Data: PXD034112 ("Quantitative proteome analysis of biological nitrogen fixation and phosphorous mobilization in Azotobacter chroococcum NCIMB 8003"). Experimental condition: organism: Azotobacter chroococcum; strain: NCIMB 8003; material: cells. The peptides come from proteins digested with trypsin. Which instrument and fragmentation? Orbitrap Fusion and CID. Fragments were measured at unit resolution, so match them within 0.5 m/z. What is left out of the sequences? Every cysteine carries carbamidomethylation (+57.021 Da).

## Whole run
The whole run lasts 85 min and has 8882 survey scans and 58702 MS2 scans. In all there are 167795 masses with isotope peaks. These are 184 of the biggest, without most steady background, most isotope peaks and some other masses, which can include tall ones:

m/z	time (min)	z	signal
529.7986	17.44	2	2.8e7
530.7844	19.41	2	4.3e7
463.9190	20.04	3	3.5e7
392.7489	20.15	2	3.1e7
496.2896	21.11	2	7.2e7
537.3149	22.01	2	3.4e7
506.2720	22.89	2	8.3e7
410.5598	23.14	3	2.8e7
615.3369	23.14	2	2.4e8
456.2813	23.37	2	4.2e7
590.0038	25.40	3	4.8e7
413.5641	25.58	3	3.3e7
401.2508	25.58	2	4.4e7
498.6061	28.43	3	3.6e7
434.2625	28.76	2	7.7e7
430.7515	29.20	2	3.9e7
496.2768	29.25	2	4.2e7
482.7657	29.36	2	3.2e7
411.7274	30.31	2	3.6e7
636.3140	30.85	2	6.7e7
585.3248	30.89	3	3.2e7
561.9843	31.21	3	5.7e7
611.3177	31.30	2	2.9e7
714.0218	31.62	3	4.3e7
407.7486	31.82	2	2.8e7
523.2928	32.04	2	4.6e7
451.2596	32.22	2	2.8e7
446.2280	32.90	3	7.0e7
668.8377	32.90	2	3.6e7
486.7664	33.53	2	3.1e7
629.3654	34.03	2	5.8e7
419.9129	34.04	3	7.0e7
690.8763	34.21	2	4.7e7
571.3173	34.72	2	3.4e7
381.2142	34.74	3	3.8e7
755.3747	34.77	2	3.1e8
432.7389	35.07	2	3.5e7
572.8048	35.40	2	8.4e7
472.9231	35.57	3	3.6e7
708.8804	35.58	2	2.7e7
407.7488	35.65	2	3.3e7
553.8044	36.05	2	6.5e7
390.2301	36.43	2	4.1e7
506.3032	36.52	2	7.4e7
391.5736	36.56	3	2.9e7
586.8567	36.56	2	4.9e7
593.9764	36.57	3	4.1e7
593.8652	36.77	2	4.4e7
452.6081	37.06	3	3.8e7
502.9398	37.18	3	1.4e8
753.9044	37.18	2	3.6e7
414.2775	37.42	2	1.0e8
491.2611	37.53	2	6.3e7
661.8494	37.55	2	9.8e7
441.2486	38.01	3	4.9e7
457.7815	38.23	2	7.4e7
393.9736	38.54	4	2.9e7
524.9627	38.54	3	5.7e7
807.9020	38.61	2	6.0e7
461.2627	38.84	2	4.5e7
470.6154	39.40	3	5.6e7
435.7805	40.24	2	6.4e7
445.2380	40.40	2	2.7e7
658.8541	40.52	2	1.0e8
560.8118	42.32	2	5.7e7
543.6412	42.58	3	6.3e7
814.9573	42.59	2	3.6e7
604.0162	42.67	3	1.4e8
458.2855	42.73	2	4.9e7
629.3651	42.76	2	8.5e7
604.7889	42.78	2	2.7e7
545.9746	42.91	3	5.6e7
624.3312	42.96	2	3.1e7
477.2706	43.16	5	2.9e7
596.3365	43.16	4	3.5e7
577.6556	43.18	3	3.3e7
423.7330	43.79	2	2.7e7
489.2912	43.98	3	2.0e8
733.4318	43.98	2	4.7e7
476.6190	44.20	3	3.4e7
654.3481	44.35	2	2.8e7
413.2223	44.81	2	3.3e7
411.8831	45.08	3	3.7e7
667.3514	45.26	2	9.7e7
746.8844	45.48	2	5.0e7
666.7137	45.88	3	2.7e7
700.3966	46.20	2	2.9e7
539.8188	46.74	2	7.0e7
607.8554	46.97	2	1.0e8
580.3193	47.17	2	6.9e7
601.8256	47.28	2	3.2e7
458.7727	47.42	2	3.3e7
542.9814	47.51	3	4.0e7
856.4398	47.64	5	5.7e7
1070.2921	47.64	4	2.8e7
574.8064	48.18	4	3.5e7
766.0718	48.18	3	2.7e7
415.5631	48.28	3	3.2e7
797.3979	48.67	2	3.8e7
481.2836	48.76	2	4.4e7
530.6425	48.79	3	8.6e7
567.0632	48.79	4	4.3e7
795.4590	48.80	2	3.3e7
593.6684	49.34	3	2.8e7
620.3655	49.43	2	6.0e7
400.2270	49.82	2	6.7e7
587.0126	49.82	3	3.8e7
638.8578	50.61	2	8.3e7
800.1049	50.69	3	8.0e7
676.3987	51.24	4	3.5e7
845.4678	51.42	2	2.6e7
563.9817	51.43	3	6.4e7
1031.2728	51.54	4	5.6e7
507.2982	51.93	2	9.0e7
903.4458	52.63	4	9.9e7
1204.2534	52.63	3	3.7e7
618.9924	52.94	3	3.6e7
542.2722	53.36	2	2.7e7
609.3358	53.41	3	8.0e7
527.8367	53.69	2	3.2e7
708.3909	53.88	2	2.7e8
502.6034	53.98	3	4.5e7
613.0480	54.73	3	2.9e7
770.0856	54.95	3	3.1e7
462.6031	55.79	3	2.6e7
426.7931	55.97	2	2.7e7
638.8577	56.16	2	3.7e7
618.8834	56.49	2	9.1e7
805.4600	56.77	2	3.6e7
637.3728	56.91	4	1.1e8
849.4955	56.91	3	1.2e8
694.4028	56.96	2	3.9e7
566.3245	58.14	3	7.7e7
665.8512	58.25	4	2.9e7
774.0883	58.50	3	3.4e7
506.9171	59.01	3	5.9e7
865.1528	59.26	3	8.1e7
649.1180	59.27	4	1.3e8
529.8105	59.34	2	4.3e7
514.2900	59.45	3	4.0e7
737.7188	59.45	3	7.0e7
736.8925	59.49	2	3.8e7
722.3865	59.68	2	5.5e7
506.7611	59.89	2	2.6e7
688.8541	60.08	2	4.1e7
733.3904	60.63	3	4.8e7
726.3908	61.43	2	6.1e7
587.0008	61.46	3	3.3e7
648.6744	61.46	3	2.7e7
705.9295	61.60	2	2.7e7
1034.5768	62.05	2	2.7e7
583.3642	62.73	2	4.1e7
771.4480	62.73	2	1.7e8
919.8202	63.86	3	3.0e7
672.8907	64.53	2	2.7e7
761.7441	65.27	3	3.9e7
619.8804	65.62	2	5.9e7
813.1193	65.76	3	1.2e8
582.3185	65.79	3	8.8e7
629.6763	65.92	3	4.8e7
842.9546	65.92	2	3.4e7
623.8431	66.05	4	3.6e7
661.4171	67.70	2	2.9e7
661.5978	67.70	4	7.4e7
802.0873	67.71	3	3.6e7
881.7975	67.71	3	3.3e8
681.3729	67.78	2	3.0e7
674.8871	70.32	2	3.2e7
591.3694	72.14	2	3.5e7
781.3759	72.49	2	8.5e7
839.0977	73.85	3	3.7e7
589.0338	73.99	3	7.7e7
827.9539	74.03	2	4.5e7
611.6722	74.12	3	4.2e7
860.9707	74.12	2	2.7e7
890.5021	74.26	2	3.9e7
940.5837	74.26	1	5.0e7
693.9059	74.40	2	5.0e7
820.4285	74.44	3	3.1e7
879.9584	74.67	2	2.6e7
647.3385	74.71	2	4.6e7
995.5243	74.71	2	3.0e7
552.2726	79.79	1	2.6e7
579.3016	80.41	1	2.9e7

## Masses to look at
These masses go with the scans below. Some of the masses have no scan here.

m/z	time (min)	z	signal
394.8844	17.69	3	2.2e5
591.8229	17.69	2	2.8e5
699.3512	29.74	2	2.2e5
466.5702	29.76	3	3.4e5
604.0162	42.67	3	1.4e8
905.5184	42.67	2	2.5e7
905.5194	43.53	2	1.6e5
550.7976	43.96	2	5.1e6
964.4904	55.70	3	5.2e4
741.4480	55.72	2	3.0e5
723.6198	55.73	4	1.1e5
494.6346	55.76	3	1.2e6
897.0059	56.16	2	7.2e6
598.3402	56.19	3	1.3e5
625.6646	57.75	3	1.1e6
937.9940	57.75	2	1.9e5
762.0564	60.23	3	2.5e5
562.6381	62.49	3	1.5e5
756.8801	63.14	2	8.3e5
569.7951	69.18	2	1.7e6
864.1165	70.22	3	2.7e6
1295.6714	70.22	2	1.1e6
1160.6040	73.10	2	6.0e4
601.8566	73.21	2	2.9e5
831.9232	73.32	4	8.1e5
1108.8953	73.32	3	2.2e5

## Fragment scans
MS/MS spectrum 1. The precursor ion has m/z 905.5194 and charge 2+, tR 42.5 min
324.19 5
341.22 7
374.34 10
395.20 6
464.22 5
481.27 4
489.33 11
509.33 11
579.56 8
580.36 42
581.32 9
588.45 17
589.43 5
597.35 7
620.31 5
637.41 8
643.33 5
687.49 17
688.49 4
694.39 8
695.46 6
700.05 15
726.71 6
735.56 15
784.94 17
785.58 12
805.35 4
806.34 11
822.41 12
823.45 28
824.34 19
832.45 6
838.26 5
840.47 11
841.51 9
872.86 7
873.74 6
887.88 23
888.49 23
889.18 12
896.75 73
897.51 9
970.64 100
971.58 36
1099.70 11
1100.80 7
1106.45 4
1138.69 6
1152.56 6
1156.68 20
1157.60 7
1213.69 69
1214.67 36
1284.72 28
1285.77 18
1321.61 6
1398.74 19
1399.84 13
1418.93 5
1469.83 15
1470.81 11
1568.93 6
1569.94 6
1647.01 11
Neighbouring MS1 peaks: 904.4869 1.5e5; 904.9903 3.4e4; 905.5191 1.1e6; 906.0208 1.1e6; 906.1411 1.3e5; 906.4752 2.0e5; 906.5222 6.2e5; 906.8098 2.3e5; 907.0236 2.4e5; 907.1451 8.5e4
Best match: QIVANAGGEPSVVVDKVK - 99%
Fragment assignments:
y9 970.64
precursor-H2O²⁺ 896.75
y12 1213.69
b6-NH3 580.36
y9+i 971.58
y12+i 1214.67
y13 1284.72
b9-NH3 823.45
y11 1156.68
y14 1398.74
b9-NH3+i 824.34
y13+i 1285.77
y6 687.49
y16²⁺ 784.94
y5 588.45
y15²⁺ 735.56
y15 1469.83
y14²⁺ 700.05
y14+i 1399.84
b9-H2O 822.41
y10 1099.70
y15+i 1470.81
y4 489.33
b9 840.47
b5-NH3 509.33
y3 374.34
b6-NH3+i 581.32
b7-NH3 637.41
b8-NH3 694.39
b6 597.35
y10+i 1100.80
y11+i 1157.60
b3 341.22
b4-NH3 395.20
y16 1568.93
b14 1321.61
y11-H2O 1138.69
y16+i 1569.94
y5+i 589.43
b3-NH3 324.19
y6+i 688.49
b12-NH3 1106.45

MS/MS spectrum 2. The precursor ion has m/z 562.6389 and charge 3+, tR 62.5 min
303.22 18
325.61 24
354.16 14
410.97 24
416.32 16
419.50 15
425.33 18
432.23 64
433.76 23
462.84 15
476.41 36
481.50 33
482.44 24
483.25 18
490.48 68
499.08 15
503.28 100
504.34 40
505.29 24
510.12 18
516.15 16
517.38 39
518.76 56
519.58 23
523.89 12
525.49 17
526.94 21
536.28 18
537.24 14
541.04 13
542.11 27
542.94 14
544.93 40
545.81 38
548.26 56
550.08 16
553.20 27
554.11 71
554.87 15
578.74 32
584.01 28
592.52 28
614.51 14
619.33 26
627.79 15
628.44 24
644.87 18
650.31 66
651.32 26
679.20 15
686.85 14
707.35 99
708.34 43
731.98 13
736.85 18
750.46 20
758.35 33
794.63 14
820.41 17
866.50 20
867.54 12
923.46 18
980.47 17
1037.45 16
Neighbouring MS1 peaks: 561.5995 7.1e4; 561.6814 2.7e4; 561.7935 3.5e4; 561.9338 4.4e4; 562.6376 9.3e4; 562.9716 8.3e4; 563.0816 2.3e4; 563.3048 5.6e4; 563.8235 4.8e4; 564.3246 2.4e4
Best match: LSHWLTQLGFAEAGR - 99%
Fragment assignments:
y5 503.28
y7 707.35
b8²⁺ 490.48
y6 650.31
y4 432.23
b9²⁺ 518.76
y7+i 708.34
y5+i 504.34
b8-H2O²⁺ 481.50
b10²⁺ 592.52
y6+i 651.32
y8²⁺ 410.97
b7²⁺ 433.76
b7 866.50
y3 303.22
y8 820.41
y10²⁺ 525.49
b11²⁺ 627.79
y7²⁺ 354.16
b7+i 867.54

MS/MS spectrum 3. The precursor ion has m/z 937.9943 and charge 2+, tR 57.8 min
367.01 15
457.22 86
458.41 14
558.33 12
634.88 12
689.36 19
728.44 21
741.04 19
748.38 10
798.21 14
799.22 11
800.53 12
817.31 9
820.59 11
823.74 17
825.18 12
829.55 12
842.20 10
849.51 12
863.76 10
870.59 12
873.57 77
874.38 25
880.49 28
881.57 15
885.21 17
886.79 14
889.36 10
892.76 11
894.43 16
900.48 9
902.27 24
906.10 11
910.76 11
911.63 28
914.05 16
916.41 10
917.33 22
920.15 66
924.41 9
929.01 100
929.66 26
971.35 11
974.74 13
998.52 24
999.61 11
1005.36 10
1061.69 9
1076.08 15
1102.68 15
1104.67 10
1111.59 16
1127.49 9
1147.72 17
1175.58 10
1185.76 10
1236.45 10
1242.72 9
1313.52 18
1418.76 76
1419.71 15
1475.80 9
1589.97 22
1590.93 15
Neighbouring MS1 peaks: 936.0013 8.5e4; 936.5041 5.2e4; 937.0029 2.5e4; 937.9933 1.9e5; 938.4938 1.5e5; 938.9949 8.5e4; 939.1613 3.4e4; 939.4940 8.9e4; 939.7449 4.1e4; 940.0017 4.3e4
Best match: ERYLAMIQAAAAEGPQR - 99%
Fragment assignments:
precursor-H2O²⁺ 929.01
y4 457.22
y16²⁺ 873.57
b13 1418.76
y10 998.52
y15 1589.97
y7 728.44
y13 1313.52
b10 1147.72
y11 1111.59
y15+i 1590.93
b13+i 1419.71
y4+i 458.41
a7 849.51
y9 870.59
y10+i 999.61
b8 1005.36
b14 1475.80
y12 1242.72

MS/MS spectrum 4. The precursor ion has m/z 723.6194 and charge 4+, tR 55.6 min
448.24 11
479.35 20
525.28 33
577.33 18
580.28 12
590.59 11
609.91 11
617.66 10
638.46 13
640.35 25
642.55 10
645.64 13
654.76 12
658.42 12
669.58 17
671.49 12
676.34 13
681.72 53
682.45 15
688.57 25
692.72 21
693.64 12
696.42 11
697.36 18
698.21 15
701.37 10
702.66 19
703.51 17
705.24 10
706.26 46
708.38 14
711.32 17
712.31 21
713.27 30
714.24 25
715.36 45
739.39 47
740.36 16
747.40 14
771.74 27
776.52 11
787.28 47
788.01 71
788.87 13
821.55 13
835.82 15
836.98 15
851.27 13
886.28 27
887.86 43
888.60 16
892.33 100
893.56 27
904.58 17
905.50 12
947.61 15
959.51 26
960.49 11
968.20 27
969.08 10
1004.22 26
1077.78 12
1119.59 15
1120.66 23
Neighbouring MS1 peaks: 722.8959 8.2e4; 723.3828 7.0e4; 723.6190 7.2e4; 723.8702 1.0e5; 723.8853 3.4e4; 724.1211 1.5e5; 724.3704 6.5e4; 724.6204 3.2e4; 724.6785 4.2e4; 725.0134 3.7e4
Best match: M(+15.99)APNPIVFACSNPDPEIKPELAHATR - 90%
Fragment assignments:
y12²⁺ 681.72
y14²⁺ 787.28
b7 739.39
y16²⁺ 887.86
y14³⁺ 525.28
y17²⁺ 968.20
b6 640.35
b7+i 740.36
b13²⁺ 708.38

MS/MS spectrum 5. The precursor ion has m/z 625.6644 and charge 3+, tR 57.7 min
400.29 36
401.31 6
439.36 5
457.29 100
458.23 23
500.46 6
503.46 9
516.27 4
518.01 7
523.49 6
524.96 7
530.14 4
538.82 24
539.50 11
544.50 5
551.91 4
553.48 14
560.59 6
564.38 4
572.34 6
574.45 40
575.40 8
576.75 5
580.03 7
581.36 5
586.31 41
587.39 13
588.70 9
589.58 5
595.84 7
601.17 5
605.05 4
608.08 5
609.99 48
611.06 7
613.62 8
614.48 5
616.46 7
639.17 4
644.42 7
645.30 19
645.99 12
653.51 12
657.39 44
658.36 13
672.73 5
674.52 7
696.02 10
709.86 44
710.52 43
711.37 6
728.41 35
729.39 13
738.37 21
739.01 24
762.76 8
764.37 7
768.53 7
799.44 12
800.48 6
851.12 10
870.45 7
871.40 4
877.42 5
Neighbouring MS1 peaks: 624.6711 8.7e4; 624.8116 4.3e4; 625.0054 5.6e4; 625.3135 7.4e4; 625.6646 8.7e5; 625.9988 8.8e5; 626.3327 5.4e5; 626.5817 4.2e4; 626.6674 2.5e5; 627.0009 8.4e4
The same neutral mass as scan 3, in a different charge state and at about the same time. Recurring here: scan 3's y4, y7 and y9.
Best match: ERYLAMIQAAAAEGPQR - 99%
Fragment assignments:
y4 457.29
b11²⁺ 609.99
y6 657.39
b13²⁺ 709.86
y5 586.31
b10²⁺ 574.45
y3 400.29
y7 728.41
b9²⁺ 538.82
y4+i 458.23
b14²⁺ 738.37
b12²⁺ 645.30
y6+i 658.36
y7+i 729.39
y5+i 587.39
y8 799.44
b16²⁺ 851.12
b8²⁺ 503.46
y9 870.45
b6 764.37
y3+i 401.31
y8+i 800.48
b7 877.42
y9+i 871.40

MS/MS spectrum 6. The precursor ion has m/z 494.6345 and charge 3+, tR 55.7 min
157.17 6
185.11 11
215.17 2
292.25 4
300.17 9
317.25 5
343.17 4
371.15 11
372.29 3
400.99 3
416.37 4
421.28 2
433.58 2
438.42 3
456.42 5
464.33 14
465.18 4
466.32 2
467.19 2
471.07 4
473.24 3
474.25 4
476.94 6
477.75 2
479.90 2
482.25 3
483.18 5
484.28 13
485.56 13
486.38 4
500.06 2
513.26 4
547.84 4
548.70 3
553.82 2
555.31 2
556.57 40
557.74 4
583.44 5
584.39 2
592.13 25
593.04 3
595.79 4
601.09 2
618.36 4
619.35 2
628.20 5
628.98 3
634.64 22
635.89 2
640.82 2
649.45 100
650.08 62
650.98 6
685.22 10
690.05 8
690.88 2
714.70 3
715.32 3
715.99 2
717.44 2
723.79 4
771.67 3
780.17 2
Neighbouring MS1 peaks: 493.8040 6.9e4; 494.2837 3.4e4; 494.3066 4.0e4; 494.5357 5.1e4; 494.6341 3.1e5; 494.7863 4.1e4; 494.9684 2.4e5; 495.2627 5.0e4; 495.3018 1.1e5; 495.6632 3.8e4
Best match: ALDAIAPLVEVKSR - 99%
Fragment assignments:
y12²⁺ 649.45
y10²⁺ 556.57
y11²⁺ 592.13
y8²⁺ 464.33
b5 484.28
b2 185.11
b4 371.15
b3 300.17
y5 618.36
b6 555.31
y6 717.44
y5+i 619.35

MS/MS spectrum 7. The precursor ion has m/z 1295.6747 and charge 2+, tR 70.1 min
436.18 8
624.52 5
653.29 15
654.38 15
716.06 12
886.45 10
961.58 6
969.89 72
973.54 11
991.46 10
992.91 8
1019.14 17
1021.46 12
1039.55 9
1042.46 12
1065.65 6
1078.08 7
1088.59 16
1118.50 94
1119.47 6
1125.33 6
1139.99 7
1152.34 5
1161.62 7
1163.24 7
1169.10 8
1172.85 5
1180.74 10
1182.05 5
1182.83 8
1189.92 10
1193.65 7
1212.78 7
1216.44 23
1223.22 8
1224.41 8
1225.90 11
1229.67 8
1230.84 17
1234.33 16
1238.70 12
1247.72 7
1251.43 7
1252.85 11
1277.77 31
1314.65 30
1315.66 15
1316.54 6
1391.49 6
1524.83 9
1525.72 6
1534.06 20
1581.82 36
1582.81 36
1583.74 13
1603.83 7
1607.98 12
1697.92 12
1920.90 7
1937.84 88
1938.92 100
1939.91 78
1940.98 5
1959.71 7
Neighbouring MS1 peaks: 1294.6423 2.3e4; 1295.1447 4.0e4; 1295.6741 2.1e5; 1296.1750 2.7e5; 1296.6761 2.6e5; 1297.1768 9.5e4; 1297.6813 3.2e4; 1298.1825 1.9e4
Best match: QAGVPTVPGSDGPLPEDEETALAIAR - 90%
Fragment assignments:
y19+i 1938.92
y22²⁺ 1118.50
y19 1937.84
y19²⁺ 969.89
y15+i 1582.81
y15 1581.82
y12 1314.65
y20²⁺ 1019.14
y10 1088.59
y12+i 1315.66
b7 653.29
y9 973.54
b11-H2O 991.46
y14 1524.83
b5-NH3 436.18
y19-NH3 1920.90
y14+i 1525.72

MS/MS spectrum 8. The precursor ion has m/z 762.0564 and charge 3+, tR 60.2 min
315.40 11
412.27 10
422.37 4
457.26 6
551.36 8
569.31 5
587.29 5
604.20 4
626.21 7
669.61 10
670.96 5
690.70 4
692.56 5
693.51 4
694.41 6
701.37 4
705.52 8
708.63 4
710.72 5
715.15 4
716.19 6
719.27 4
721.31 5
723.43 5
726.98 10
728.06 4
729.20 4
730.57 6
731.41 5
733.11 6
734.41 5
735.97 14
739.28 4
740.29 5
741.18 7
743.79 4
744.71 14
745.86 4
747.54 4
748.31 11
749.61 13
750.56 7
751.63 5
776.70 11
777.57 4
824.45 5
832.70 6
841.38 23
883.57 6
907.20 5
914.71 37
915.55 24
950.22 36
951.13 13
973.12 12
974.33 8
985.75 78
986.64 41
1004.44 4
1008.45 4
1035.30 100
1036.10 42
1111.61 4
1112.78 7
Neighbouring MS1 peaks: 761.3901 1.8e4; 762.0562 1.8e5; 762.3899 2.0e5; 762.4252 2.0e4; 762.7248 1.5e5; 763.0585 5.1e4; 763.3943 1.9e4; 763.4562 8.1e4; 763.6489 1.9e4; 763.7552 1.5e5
Best match: SQVAAFEVDGAFSSPDRPLYK - 90%
Fragment assignments:
y19²⁺ 1035.30
y18²⁺ 985.75
y16²⁺ 914.71
y17²⁺ 950.22
y15²⁺ 841.38
y14²⁺ 776.70
b3 315.40
y12²⁺ 669.61
y13²⁺ 726.98
b5 457.26
b6-NH3 587.29
b10 1004.44

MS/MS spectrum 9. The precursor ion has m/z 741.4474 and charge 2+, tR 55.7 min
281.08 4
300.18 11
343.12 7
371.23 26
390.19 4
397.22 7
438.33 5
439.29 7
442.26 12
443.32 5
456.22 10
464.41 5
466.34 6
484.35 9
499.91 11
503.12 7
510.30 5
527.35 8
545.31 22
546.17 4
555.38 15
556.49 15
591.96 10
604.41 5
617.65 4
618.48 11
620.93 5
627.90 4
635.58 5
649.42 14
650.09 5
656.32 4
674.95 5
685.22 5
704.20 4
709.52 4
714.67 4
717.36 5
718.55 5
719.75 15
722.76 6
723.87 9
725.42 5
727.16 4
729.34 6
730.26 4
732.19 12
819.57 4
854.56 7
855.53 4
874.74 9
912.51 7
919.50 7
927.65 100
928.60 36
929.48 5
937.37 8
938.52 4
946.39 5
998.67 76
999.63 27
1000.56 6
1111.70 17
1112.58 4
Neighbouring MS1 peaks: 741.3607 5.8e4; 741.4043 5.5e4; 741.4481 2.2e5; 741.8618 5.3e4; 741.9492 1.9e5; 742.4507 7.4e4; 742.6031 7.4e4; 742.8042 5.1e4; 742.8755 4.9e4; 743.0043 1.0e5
The same neutral mass as scan 6, at another charge and at about the same time. The peaks in common include scan 6's b5, b6, y5, y6, y8²⁺, y10²⁺, y11²⁺ and y12²⁺.
Best match: ALDAIAPLVEVKSR - 99%
Fragment assignments:
y8 927.65
y9 998.67
y8+i 928.60
y9+i 999.63
b4 371.23
y10 1111.70
y10²⁺ 556.49
b6 555.38
y12²⁺ 649.42
y9²⁺ 499.91
b3 300.18
y5 618.48
y11²⁺ 591.96
b5 484.35
a6 527.35
b5-H2O 466.34
y8²⁺ 464.41
y6 717.36
y3 390.19
y10+i 1112.58

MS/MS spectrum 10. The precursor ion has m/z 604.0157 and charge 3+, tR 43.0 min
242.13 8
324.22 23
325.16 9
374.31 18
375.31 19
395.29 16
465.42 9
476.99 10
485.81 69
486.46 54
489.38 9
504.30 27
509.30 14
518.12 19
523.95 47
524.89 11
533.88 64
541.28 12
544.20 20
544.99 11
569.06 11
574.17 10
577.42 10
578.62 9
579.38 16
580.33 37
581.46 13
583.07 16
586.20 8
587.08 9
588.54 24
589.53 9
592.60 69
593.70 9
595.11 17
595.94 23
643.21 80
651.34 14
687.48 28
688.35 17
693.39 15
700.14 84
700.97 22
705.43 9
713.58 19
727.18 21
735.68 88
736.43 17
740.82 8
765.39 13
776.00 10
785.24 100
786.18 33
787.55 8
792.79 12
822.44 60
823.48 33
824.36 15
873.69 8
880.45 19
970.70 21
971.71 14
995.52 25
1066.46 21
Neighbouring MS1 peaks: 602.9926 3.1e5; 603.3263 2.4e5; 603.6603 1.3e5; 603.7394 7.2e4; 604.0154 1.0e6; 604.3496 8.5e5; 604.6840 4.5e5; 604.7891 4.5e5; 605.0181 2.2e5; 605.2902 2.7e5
Same neutral mass as scan 1, in a different charge state and at about the same time. Shared peaks include that scan's y3, y4, y5, y6, y9, y14²⁺, y15²⁺ and y16²⁺.
Best match: QIVANAGGEPSVVVDKVK - 99%
Fragment assignments:
y16²⁺ 785.24
y15²⁺ 735.68
y14²⁺ 700.14
y13²⁺ 643.21
y9²⁺ 485.81
y16³⁺ 523.95
b6-NH3 580.33
y6 687.48
y5 588.54
b3-NH3 or y9³⁺ 324.22
y9 970.70
y3 374.31
b4-NH3 395.29
b8-H2O 693.39
y9+i 971.71
b5-NH3 509.30
b6-NH3+i 581.46
y4 489.38
y5+i 589.53
b2 242.13
y8 873.69

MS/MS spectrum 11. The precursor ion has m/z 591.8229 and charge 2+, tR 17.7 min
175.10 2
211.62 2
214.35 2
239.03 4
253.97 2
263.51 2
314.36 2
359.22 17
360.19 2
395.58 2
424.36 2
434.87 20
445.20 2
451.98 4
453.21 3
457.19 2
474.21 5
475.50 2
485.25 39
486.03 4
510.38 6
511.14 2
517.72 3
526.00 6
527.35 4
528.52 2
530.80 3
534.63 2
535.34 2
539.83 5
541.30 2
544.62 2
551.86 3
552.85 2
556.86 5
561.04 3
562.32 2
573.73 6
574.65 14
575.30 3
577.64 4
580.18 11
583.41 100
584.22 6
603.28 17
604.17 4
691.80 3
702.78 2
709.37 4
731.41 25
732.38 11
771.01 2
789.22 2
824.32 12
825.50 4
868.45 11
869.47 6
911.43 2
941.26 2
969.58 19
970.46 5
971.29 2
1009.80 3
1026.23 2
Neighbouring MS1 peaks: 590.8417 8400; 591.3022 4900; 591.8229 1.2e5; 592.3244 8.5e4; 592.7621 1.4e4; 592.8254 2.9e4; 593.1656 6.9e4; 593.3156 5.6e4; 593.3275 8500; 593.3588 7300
Best match: NVTHKEDALR - 85%; alternatively NVTHKEDAIR - 15%
Fragment assignments (first sequence):
y8²⁺ 485.25
y6 731.41
y7²⁺ 434.87
y8 969.58
y5 603.28
y3 359.22
b7 824.32
b5 580.18
y6+i 732.38
y7 868.45
y7+i 869.47
y8+i 970.46
y4 474.21
b7+i 825.50
b6 709.37
y5+i 604.17
b5-H2O 562.32
y3+i 360.19
y1 175.10

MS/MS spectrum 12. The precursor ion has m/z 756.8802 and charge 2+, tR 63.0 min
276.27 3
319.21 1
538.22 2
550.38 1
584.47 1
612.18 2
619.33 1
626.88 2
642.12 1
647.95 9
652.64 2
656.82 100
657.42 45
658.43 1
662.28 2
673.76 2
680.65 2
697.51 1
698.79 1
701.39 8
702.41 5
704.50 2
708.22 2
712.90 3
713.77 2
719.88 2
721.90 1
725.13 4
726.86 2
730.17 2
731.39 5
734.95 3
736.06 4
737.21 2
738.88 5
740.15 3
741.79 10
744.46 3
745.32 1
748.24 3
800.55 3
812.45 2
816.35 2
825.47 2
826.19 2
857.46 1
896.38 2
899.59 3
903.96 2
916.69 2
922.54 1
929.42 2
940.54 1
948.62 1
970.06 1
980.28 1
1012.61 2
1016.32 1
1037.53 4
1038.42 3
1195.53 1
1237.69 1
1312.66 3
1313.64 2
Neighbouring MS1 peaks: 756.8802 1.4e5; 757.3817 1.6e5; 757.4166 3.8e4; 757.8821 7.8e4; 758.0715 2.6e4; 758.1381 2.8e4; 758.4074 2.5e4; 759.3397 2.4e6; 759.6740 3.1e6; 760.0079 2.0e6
Best match: SLPGTQLDYFDTR - 99%
Fragment assignments:
y11²⁺ 656.82
y11-H2O²⁺ 647.95
y5 701.39
y11 1312.66
y2 276.27
y6 816.35
y7 929.42
b8 812.45
y11+i 1313.64

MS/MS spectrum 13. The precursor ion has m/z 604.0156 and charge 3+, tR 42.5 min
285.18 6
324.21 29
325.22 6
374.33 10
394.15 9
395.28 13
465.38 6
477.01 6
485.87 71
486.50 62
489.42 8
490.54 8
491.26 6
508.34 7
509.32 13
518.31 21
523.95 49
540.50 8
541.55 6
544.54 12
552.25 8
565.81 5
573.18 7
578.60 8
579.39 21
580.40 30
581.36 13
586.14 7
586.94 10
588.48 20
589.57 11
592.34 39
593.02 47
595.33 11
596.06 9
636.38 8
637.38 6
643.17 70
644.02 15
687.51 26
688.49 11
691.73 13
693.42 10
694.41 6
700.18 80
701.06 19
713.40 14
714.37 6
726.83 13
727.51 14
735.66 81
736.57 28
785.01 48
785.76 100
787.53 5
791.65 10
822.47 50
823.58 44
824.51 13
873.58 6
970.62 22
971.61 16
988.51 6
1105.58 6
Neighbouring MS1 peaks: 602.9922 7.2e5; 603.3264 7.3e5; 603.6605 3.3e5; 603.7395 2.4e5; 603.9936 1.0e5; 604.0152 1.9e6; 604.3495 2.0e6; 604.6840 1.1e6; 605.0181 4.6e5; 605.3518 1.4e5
Same precursor as scan 10. Shared peaks include that scan's y8, y9, y9²⁺, y13²⁺, y14²⁺, y15²⁺, y16²⁺ and y16³⁺.
Best match: QIVANAGGEPSVVVDKVK - 99%
Fragment assignments:
y15²⁺ 735.66
y14²⁺ 700.18
y9²⁺ 485.87
y13²⁺ 643.17
y16³⁺ 523.95
y16²⁺ 785.01
b6-NH3 580.40
b3-NH3 or y9³⁺ 324.21
y6 687.51
y9 970.62
y5 588.48
y9+i 971.61
b4-NH3 395.28
b5-NH3 509.32
b6-NH3+i 581.36
y6+i 688.49
y3 374.33
b8-H2O 693.42
y7²⁺ or b4-H2O 394.15
b7-H2O 636.38
y4 489.42
b5-H2O 508.34
b12-H2O 1105.58
y9-H2O²⁺ 477.01
y8 873.58

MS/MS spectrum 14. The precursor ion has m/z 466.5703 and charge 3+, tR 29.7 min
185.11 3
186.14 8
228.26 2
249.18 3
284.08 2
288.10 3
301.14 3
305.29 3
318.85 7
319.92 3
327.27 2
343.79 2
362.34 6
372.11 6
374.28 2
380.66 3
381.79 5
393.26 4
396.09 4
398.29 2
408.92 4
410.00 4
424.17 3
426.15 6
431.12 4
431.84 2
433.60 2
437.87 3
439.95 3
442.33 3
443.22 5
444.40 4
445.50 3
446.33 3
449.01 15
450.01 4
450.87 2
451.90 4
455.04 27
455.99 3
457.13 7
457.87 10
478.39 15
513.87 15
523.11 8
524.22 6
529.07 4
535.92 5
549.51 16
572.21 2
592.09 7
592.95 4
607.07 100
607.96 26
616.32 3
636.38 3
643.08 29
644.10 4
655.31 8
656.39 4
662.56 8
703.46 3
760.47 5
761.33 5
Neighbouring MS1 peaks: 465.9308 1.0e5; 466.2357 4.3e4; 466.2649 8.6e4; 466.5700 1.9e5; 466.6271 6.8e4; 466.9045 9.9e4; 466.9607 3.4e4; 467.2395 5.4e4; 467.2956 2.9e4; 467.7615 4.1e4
Best match: GQDAAGIVTSHEGR - 99%
Fragment assignments:
y12²⁺ 607.07
y11²⁺ 549.51
y10²⁺ 513.87
y9²⁺ 478.39
b2 186.14
b4 372.11
b5 443.22
b3 301.14

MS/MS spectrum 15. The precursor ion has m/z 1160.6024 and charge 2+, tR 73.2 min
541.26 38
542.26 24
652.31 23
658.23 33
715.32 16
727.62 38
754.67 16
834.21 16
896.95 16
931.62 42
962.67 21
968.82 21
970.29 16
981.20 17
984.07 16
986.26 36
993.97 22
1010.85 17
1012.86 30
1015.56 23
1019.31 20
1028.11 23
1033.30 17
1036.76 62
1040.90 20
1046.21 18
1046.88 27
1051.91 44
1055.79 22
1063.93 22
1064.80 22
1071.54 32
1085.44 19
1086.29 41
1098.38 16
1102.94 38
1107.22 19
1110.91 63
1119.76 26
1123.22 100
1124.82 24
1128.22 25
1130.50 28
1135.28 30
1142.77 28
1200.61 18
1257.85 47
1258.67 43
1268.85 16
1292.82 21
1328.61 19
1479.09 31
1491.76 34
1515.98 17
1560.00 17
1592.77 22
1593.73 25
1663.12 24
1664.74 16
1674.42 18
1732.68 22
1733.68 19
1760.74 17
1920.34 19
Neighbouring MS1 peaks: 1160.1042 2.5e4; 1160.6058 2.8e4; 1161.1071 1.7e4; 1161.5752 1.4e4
Best match: SCLLLAGLYAGGETSVGEPAPTR selected as M+1 - 90%
Fragment assignments:
y21²⁺ 1036.76
y13 1257.85
y13+i 1258.67
y5 541.26
y7 727.62
y15 1491.76
b6 658.23
b11 1119.76
b16+i 1593.73
b16 1592.77
y14 1328.61
y12 1200.61
b7 715.32

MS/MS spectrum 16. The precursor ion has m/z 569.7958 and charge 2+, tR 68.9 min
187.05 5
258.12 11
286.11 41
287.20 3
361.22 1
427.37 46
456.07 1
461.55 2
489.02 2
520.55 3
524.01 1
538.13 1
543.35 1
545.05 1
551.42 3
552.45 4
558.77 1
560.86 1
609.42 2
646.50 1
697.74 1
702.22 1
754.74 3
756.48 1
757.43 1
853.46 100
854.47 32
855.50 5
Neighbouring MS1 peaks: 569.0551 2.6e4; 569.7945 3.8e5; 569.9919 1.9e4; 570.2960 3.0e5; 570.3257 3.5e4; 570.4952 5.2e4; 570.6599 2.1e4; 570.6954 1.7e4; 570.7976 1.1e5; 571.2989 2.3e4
Best match: VWPFFTGER - 99%
Fragment assignments:
y7 853.46
y7²⁺ 427.37
b2 286.11
y7+i 854.47
a2 258.12
y8²⁺ 520.55

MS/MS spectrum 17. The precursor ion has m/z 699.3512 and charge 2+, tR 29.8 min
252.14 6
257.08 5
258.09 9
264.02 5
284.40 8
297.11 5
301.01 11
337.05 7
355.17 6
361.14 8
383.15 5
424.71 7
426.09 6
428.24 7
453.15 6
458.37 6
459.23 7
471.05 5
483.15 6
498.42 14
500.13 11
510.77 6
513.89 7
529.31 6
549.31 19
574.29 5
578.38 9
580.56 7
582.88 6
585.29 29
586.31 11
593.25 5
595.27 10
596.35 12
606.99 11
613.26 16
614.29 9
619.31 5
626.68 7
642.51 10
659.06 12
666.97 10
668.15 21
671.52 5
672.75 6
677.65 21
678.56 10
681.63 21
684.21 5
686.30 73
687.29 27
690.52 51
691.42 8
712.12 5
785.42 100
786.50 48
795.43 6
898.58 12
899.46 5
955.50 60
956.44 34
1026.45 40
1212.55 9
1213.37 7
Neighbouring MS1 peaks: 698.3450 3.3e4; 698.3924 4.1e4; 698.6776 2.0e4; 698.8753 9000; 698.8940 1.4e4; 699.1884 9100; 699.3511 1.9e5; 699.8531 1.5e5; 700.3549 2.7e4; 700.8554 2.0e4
Same neutral mass as scan 14, at another charge and at about the same time. Recurring here: that scan's b3, y10²⁺, y11²⁺ and y12²⁺.
Best match: GQDAAGIVTSHEGR - 99%
Fragment assignments:
y7 785.42
y6 686.30
y9 955.50
precursor-H2O²⁺ 690.52
y7+i 786.50
y10 1026.45
y9+i 956.44
y5 585.29
y6+i 687.29
y6-H2O 668.15
y11²⁺ 549.31
b7 613.26
y4 498.42
y8 898.58
b7-NH3 596.35
y12²⁺ 606.99
y5+i 586.31
b6 500.13
b3 301.01
b7-H2O 595.27
y12 1212.55
y3 361.14
y12+i 1213.37
y10²⁺ 513.89
b5-NH3 426.09
b4-NH3 355.17
b6-NH3 483.15
b9-H2O 795.43
y8+i 899.46

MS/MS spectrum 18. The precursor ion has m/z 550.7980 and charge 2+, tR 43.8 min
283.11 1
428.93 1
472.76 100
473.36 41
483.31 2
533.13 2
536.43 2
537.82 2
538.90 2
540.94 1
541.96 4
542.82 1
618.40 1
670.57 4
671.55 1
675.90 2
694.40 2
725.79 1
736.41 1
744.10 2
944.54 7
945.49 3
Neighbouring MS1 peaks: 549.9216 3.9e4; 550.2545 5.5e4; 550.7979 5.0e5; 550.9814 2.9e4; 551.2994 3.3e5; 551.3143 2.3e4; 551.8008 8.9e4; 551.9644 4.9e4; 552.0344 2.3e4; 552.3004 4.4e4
Best match: GVPDNPGVAFK - 90%
Fragment assignments:
y9²⁺ 472.76
y9 944.54
precursor-H2O²⁺ 541.96
y9+i 945.49
b5 483.31
b8 736.41

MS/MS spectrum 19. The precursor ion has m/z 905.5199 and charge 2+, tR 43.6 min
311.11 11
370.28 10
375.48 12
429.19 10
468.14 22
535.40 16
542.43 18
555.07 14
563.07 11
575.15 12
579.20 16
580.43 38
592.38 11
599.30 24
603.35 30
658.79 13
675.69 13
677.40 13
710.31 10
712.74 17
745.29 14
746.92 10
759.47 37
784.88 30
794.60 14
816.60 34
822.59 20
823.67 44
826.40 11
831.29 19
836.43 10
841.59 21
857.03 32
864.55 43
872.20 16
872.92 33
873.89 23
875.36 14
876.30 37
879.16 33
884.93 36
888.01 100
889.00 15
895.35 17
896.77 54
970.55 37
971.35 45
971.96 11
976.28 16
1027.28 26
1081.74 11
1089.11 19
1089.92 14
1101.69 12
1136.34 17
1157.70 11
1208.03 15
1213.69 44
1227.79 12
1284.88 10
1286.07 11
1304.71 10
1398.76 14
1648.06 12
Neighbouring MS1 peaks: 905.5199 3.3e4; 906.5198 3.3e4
Same precursor as scan 1. Recurring here: that scan's y9, y12, y13, y14 and y16²⁺.
Best match: QIVANAGGEPSVVVDKVK - 90%
Fragment assignments:
precursor-H2O²⁺ 896.77
y12 1213.69
b6-NH3 580.43
y9 970.55
y16²⁺ 784.88
y17²⁺ 841.59
b6-H2O or y11²⁺ 579.20
y14 1398.76
y13 1284.88
b14-NH3 1304.71

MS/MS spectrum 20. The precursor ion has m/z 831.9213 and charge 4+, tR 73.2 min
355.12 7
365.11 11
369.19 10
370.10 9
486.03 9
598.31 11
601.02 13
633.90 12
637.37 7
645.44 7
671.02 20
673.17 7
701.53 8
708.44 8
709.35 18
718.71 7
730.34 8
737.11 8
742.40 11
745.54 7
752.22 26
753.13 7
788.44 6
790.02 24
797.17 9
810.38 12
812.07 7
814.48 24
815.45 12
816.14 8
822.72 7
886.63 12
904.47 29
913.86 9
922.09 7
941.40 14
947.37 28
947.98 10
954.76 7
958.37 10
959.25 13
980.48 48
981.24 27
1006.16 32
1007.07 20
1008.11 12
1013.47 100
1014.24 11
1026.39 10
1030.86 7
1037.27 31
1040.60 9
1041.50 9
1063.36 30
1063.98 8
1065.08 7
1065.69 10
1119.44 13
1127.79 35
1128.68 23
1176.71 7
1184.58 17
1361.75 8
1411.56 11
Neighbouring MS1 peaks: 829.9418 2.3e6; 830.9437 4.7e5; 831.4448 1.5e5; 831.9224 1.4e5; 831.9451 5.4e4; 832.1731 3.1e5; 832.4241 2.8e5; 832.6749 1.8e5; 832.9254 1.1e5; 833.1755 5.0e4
Best match: WTVVEDDLLENPAAELTLDEAREREPDAK - 90%
Fragment assignments:
y27³⁺ 1013.47
y26³⁺ 980.48
y20²⁺ or b20²⁺ 1127.79
y18²⁺ 1006.16
y19²⁺ or b19²⁺ 1063.36
y24³⁺ 904.47
y25³⁺ 947.37
y20³⁺ 752.22
y21³⁺ 790.02
y19³⁺ 709.35
y21²⁺ 1184.58
y10²⁺ or b10²⁺ 601.02
y15²⁺ 886.63
b3-H2O 369.19
b8 958.37
b6 730.34
y16²⁺ 922.09

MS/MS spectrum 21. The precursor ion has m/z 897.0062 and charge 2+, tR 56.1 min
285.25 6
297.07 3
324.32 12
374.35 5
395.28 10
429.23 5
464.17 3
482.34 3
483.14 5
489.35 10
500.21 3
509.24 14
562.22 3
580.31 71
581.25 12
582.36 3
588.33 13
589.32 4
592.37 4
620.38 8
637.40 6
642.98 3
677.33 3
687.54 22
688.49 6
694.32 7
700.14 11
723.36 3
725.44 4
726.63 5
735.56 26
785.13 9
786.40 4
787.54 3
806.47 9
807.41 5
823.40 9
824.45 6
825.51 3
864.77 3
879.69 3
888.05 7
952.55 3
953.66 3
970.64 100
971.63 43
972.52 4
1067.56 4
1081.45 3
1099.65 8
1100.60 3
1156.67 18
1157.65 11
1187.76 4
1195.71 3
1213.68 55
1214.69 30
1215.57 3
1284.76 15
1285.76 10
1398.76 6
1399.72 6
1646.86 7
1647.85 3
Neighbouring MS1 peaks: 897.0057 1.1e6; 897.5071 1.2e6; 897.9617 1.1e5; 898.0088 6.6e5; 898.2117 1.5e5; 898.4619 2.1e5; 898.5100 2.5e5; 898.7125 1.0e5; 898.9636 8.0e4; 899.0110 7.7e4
Compared with scan 1, the neutral mass is about 17.03 Da lighter. Recurring here: scan 1's y10, y11, y12, y13, y14, y14²⁺, y15²⁺ and y16²⁺. Moved by the same mass: that scan's b3 to 324.32, b6 to 580.31, b9 to 823.40.
Best match: (-17.03)-QIVANAGGEPSVVVDKVK - 99%
Fragment assignments:
y9 970.64
b6 580.31
y12 1213.68
y9+i 971.63
y12+i 1214.69
y15²⁺ 735.56
y6 687.54
y11 1156.67
y13 1284.76
b5 509.24
y5 588.33
b6+i 581.25
b3 324.32
y14²⁺ 700.14
y11+i 1157.65
b4 395.28
y4 489.35
y13+i 1285.76
b9-NH3 806.47
y16²⁺ 785.13
b9 823.40
b7-NH3 620.38
y10 1099.65
b17 1646.86
b8 694.32
precursor-H2O²⁺ 888.05
b7 637.40
y6+i 688.49
b9+i 824.45
y14+i 1399.72
y14 1398.76
b9-NH3+i 807.41
y3 374.35
y5+i 589.32
b13-H2O 1187.76
y7 786.40
y9-H2O 952.55
b17+i 1647.85
b8-NH3 677.33
y12-H2O 1195.71
y10+i 1100.60
b6-H2O 562.22
y13²⁺ 642.98

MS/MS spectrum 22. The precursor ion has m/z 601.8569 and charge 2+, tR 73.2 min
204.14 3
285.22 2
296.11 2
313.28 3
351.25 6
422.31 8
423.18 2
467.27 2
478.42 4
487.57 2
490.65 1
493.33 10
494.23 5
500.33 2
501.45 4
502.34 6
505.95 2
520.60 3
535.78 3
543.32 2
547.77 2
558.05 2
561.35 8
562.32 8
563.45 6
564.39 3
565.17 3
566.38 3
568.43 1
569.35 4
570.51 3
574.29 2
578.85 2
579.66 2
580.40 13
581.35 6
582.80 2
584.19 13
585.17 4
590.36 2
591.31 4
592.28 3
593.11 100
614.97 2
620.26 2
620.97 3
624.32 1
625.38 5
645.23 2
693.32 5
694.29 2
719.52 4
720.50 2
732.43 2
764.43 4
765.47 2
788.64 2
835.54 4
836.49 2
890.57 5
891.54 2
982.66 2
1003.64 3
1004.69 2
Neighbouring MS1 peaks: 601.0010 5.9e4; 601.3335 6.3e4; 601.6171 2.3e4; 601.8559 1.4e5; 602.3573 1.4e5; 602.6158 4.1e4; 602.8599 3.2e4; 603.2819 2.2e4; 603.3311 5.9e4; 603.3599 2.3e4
Best match: QALGNLLAAFGK - 99%
Fragment assignments:
precursor-H2O²⁺ 593.11
b6-NH3 580.40
y5 493.33
y4 422.31
y10²⁺ 502.34
y3 351.25
b6-NH3+i 581.35
y9 890.57
b9-NH3 835.54
b8-NH3 764.43
a6 569.35
y7 719.52
y10 1003.64
b3 313.28
y2 204.14
y4+i 423.18
b5-NH3 467.27
y9+i 891.54
b9-NH3+i 836.49
b3-NH3 296.11
y10+i 1004.69
y7+i 720.50
b8-NH3+i 765.47

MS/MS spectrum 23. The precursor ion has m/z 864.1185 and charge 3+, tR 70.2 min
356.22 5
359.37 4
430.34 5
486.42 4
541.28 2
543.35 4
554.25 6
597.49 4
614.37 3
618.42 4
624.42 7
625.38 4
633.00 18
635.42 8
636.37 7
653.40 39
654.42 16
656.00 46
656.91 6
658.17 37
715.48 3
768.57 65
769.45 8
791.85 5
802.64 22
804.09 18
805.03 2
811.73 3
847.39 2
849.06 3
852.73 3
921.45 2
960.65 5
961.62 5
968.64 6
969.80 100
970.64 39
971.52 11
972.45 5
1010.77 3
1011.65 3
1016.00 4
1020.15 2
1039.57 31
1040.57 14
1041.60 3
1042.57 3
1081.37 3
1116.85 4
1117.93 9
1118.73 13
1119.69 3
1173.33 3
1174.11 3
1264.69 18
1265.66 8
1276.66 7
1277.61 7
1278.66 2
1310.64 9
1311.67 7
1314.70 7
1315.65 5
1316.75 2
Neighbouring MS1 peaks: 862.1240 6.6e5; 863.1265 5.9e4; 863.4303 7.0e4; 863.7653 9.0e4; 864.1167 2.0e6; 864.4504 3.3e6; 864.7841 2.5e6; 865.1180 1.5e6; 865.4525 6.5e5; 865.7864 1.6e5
The same neutral mass as scan 7, at another charge and at about the same time. Shared peaks include scan 7's b7, y12 and y19²⁺.
Best match: QAGVPTVPGSDGPLPEDEETALAIAR - 90%
Fragment assignments:
y19²⁺ 969.80
b7 653.40
y12²⁺ 658.17
b7+i 654.42
y22²⁺ 1117.93
b7-H2O 635.42
y12 1314.70
b14 1276.66
b6 554.25
y12+i 1315.65
y4 430.34
b4 356.22
y5 543.35
y3 359.37
y6 614.37
y7 715.48
y16²⁺ 849.06
b24²⁺ 1173.33

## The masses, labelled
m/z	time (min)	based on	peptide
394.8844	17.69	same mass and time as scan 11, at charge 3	NVTHKEDALR
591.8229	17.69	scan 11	NVTHKEDALR
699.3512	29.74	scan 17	GQDAAGIVTSHEGR
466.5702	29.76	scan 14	GQDAAGIVTSHEGR
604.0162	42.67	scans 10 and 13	QIVANAGGEPSVVVDKVK
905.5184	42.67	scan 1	QIVANAGGEPSVVVDKVK
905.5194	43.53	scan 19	QIVANAGGEPSVVVDKVK
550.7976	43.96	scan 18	GVPDNPGVAFK
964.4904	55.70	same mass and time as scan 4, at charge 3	M(+15.99)APNPIVFACSNPDPEIKPELAHATR
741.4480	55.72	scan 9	ALDAIAPLVEVKSR
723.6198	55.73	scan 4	M(+15.99)APNPIVFACSNPDPEIKPELAHATR
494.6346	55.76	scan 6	ALDAIAPLVEVKSR
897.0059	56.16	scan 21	(-17.03)-QIVANAGGEPSVVVDKVK
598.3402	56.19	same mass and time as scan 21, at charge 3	(-17.03)-QIVANAGGEPSVVVDKVK
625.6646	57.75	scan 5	ERYLAMIQAAAAEGPQR
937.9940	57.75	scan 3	ERYLAMIQAAAAEGPQR
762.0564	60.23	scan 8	SQVAAFEVDGAFSSPDRPLYK
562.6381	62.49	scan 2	LSHWLTQLGFAEAGR
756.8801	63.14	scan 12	SLPGTQLDYFDTR
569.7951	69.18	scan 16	VWPFFTGER
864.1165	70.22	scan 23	QAGVPTVPGSDGPLPEDEETALAIAR
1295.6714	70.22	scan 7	QAGVPTVPGSDGPLPEDEETALAIAR
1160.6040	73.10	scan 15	SCLLLAGLYAGGETSVGEPAPTR selected as M+1
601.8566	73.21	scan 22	QALGNLLAAFGK
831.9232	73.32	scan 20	WTVVEDDLLENPAAELTLDEAREREPDAK
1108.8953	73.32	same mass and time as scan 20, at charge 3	WTVVEDDLLENPAAELTLDEAREREPDAK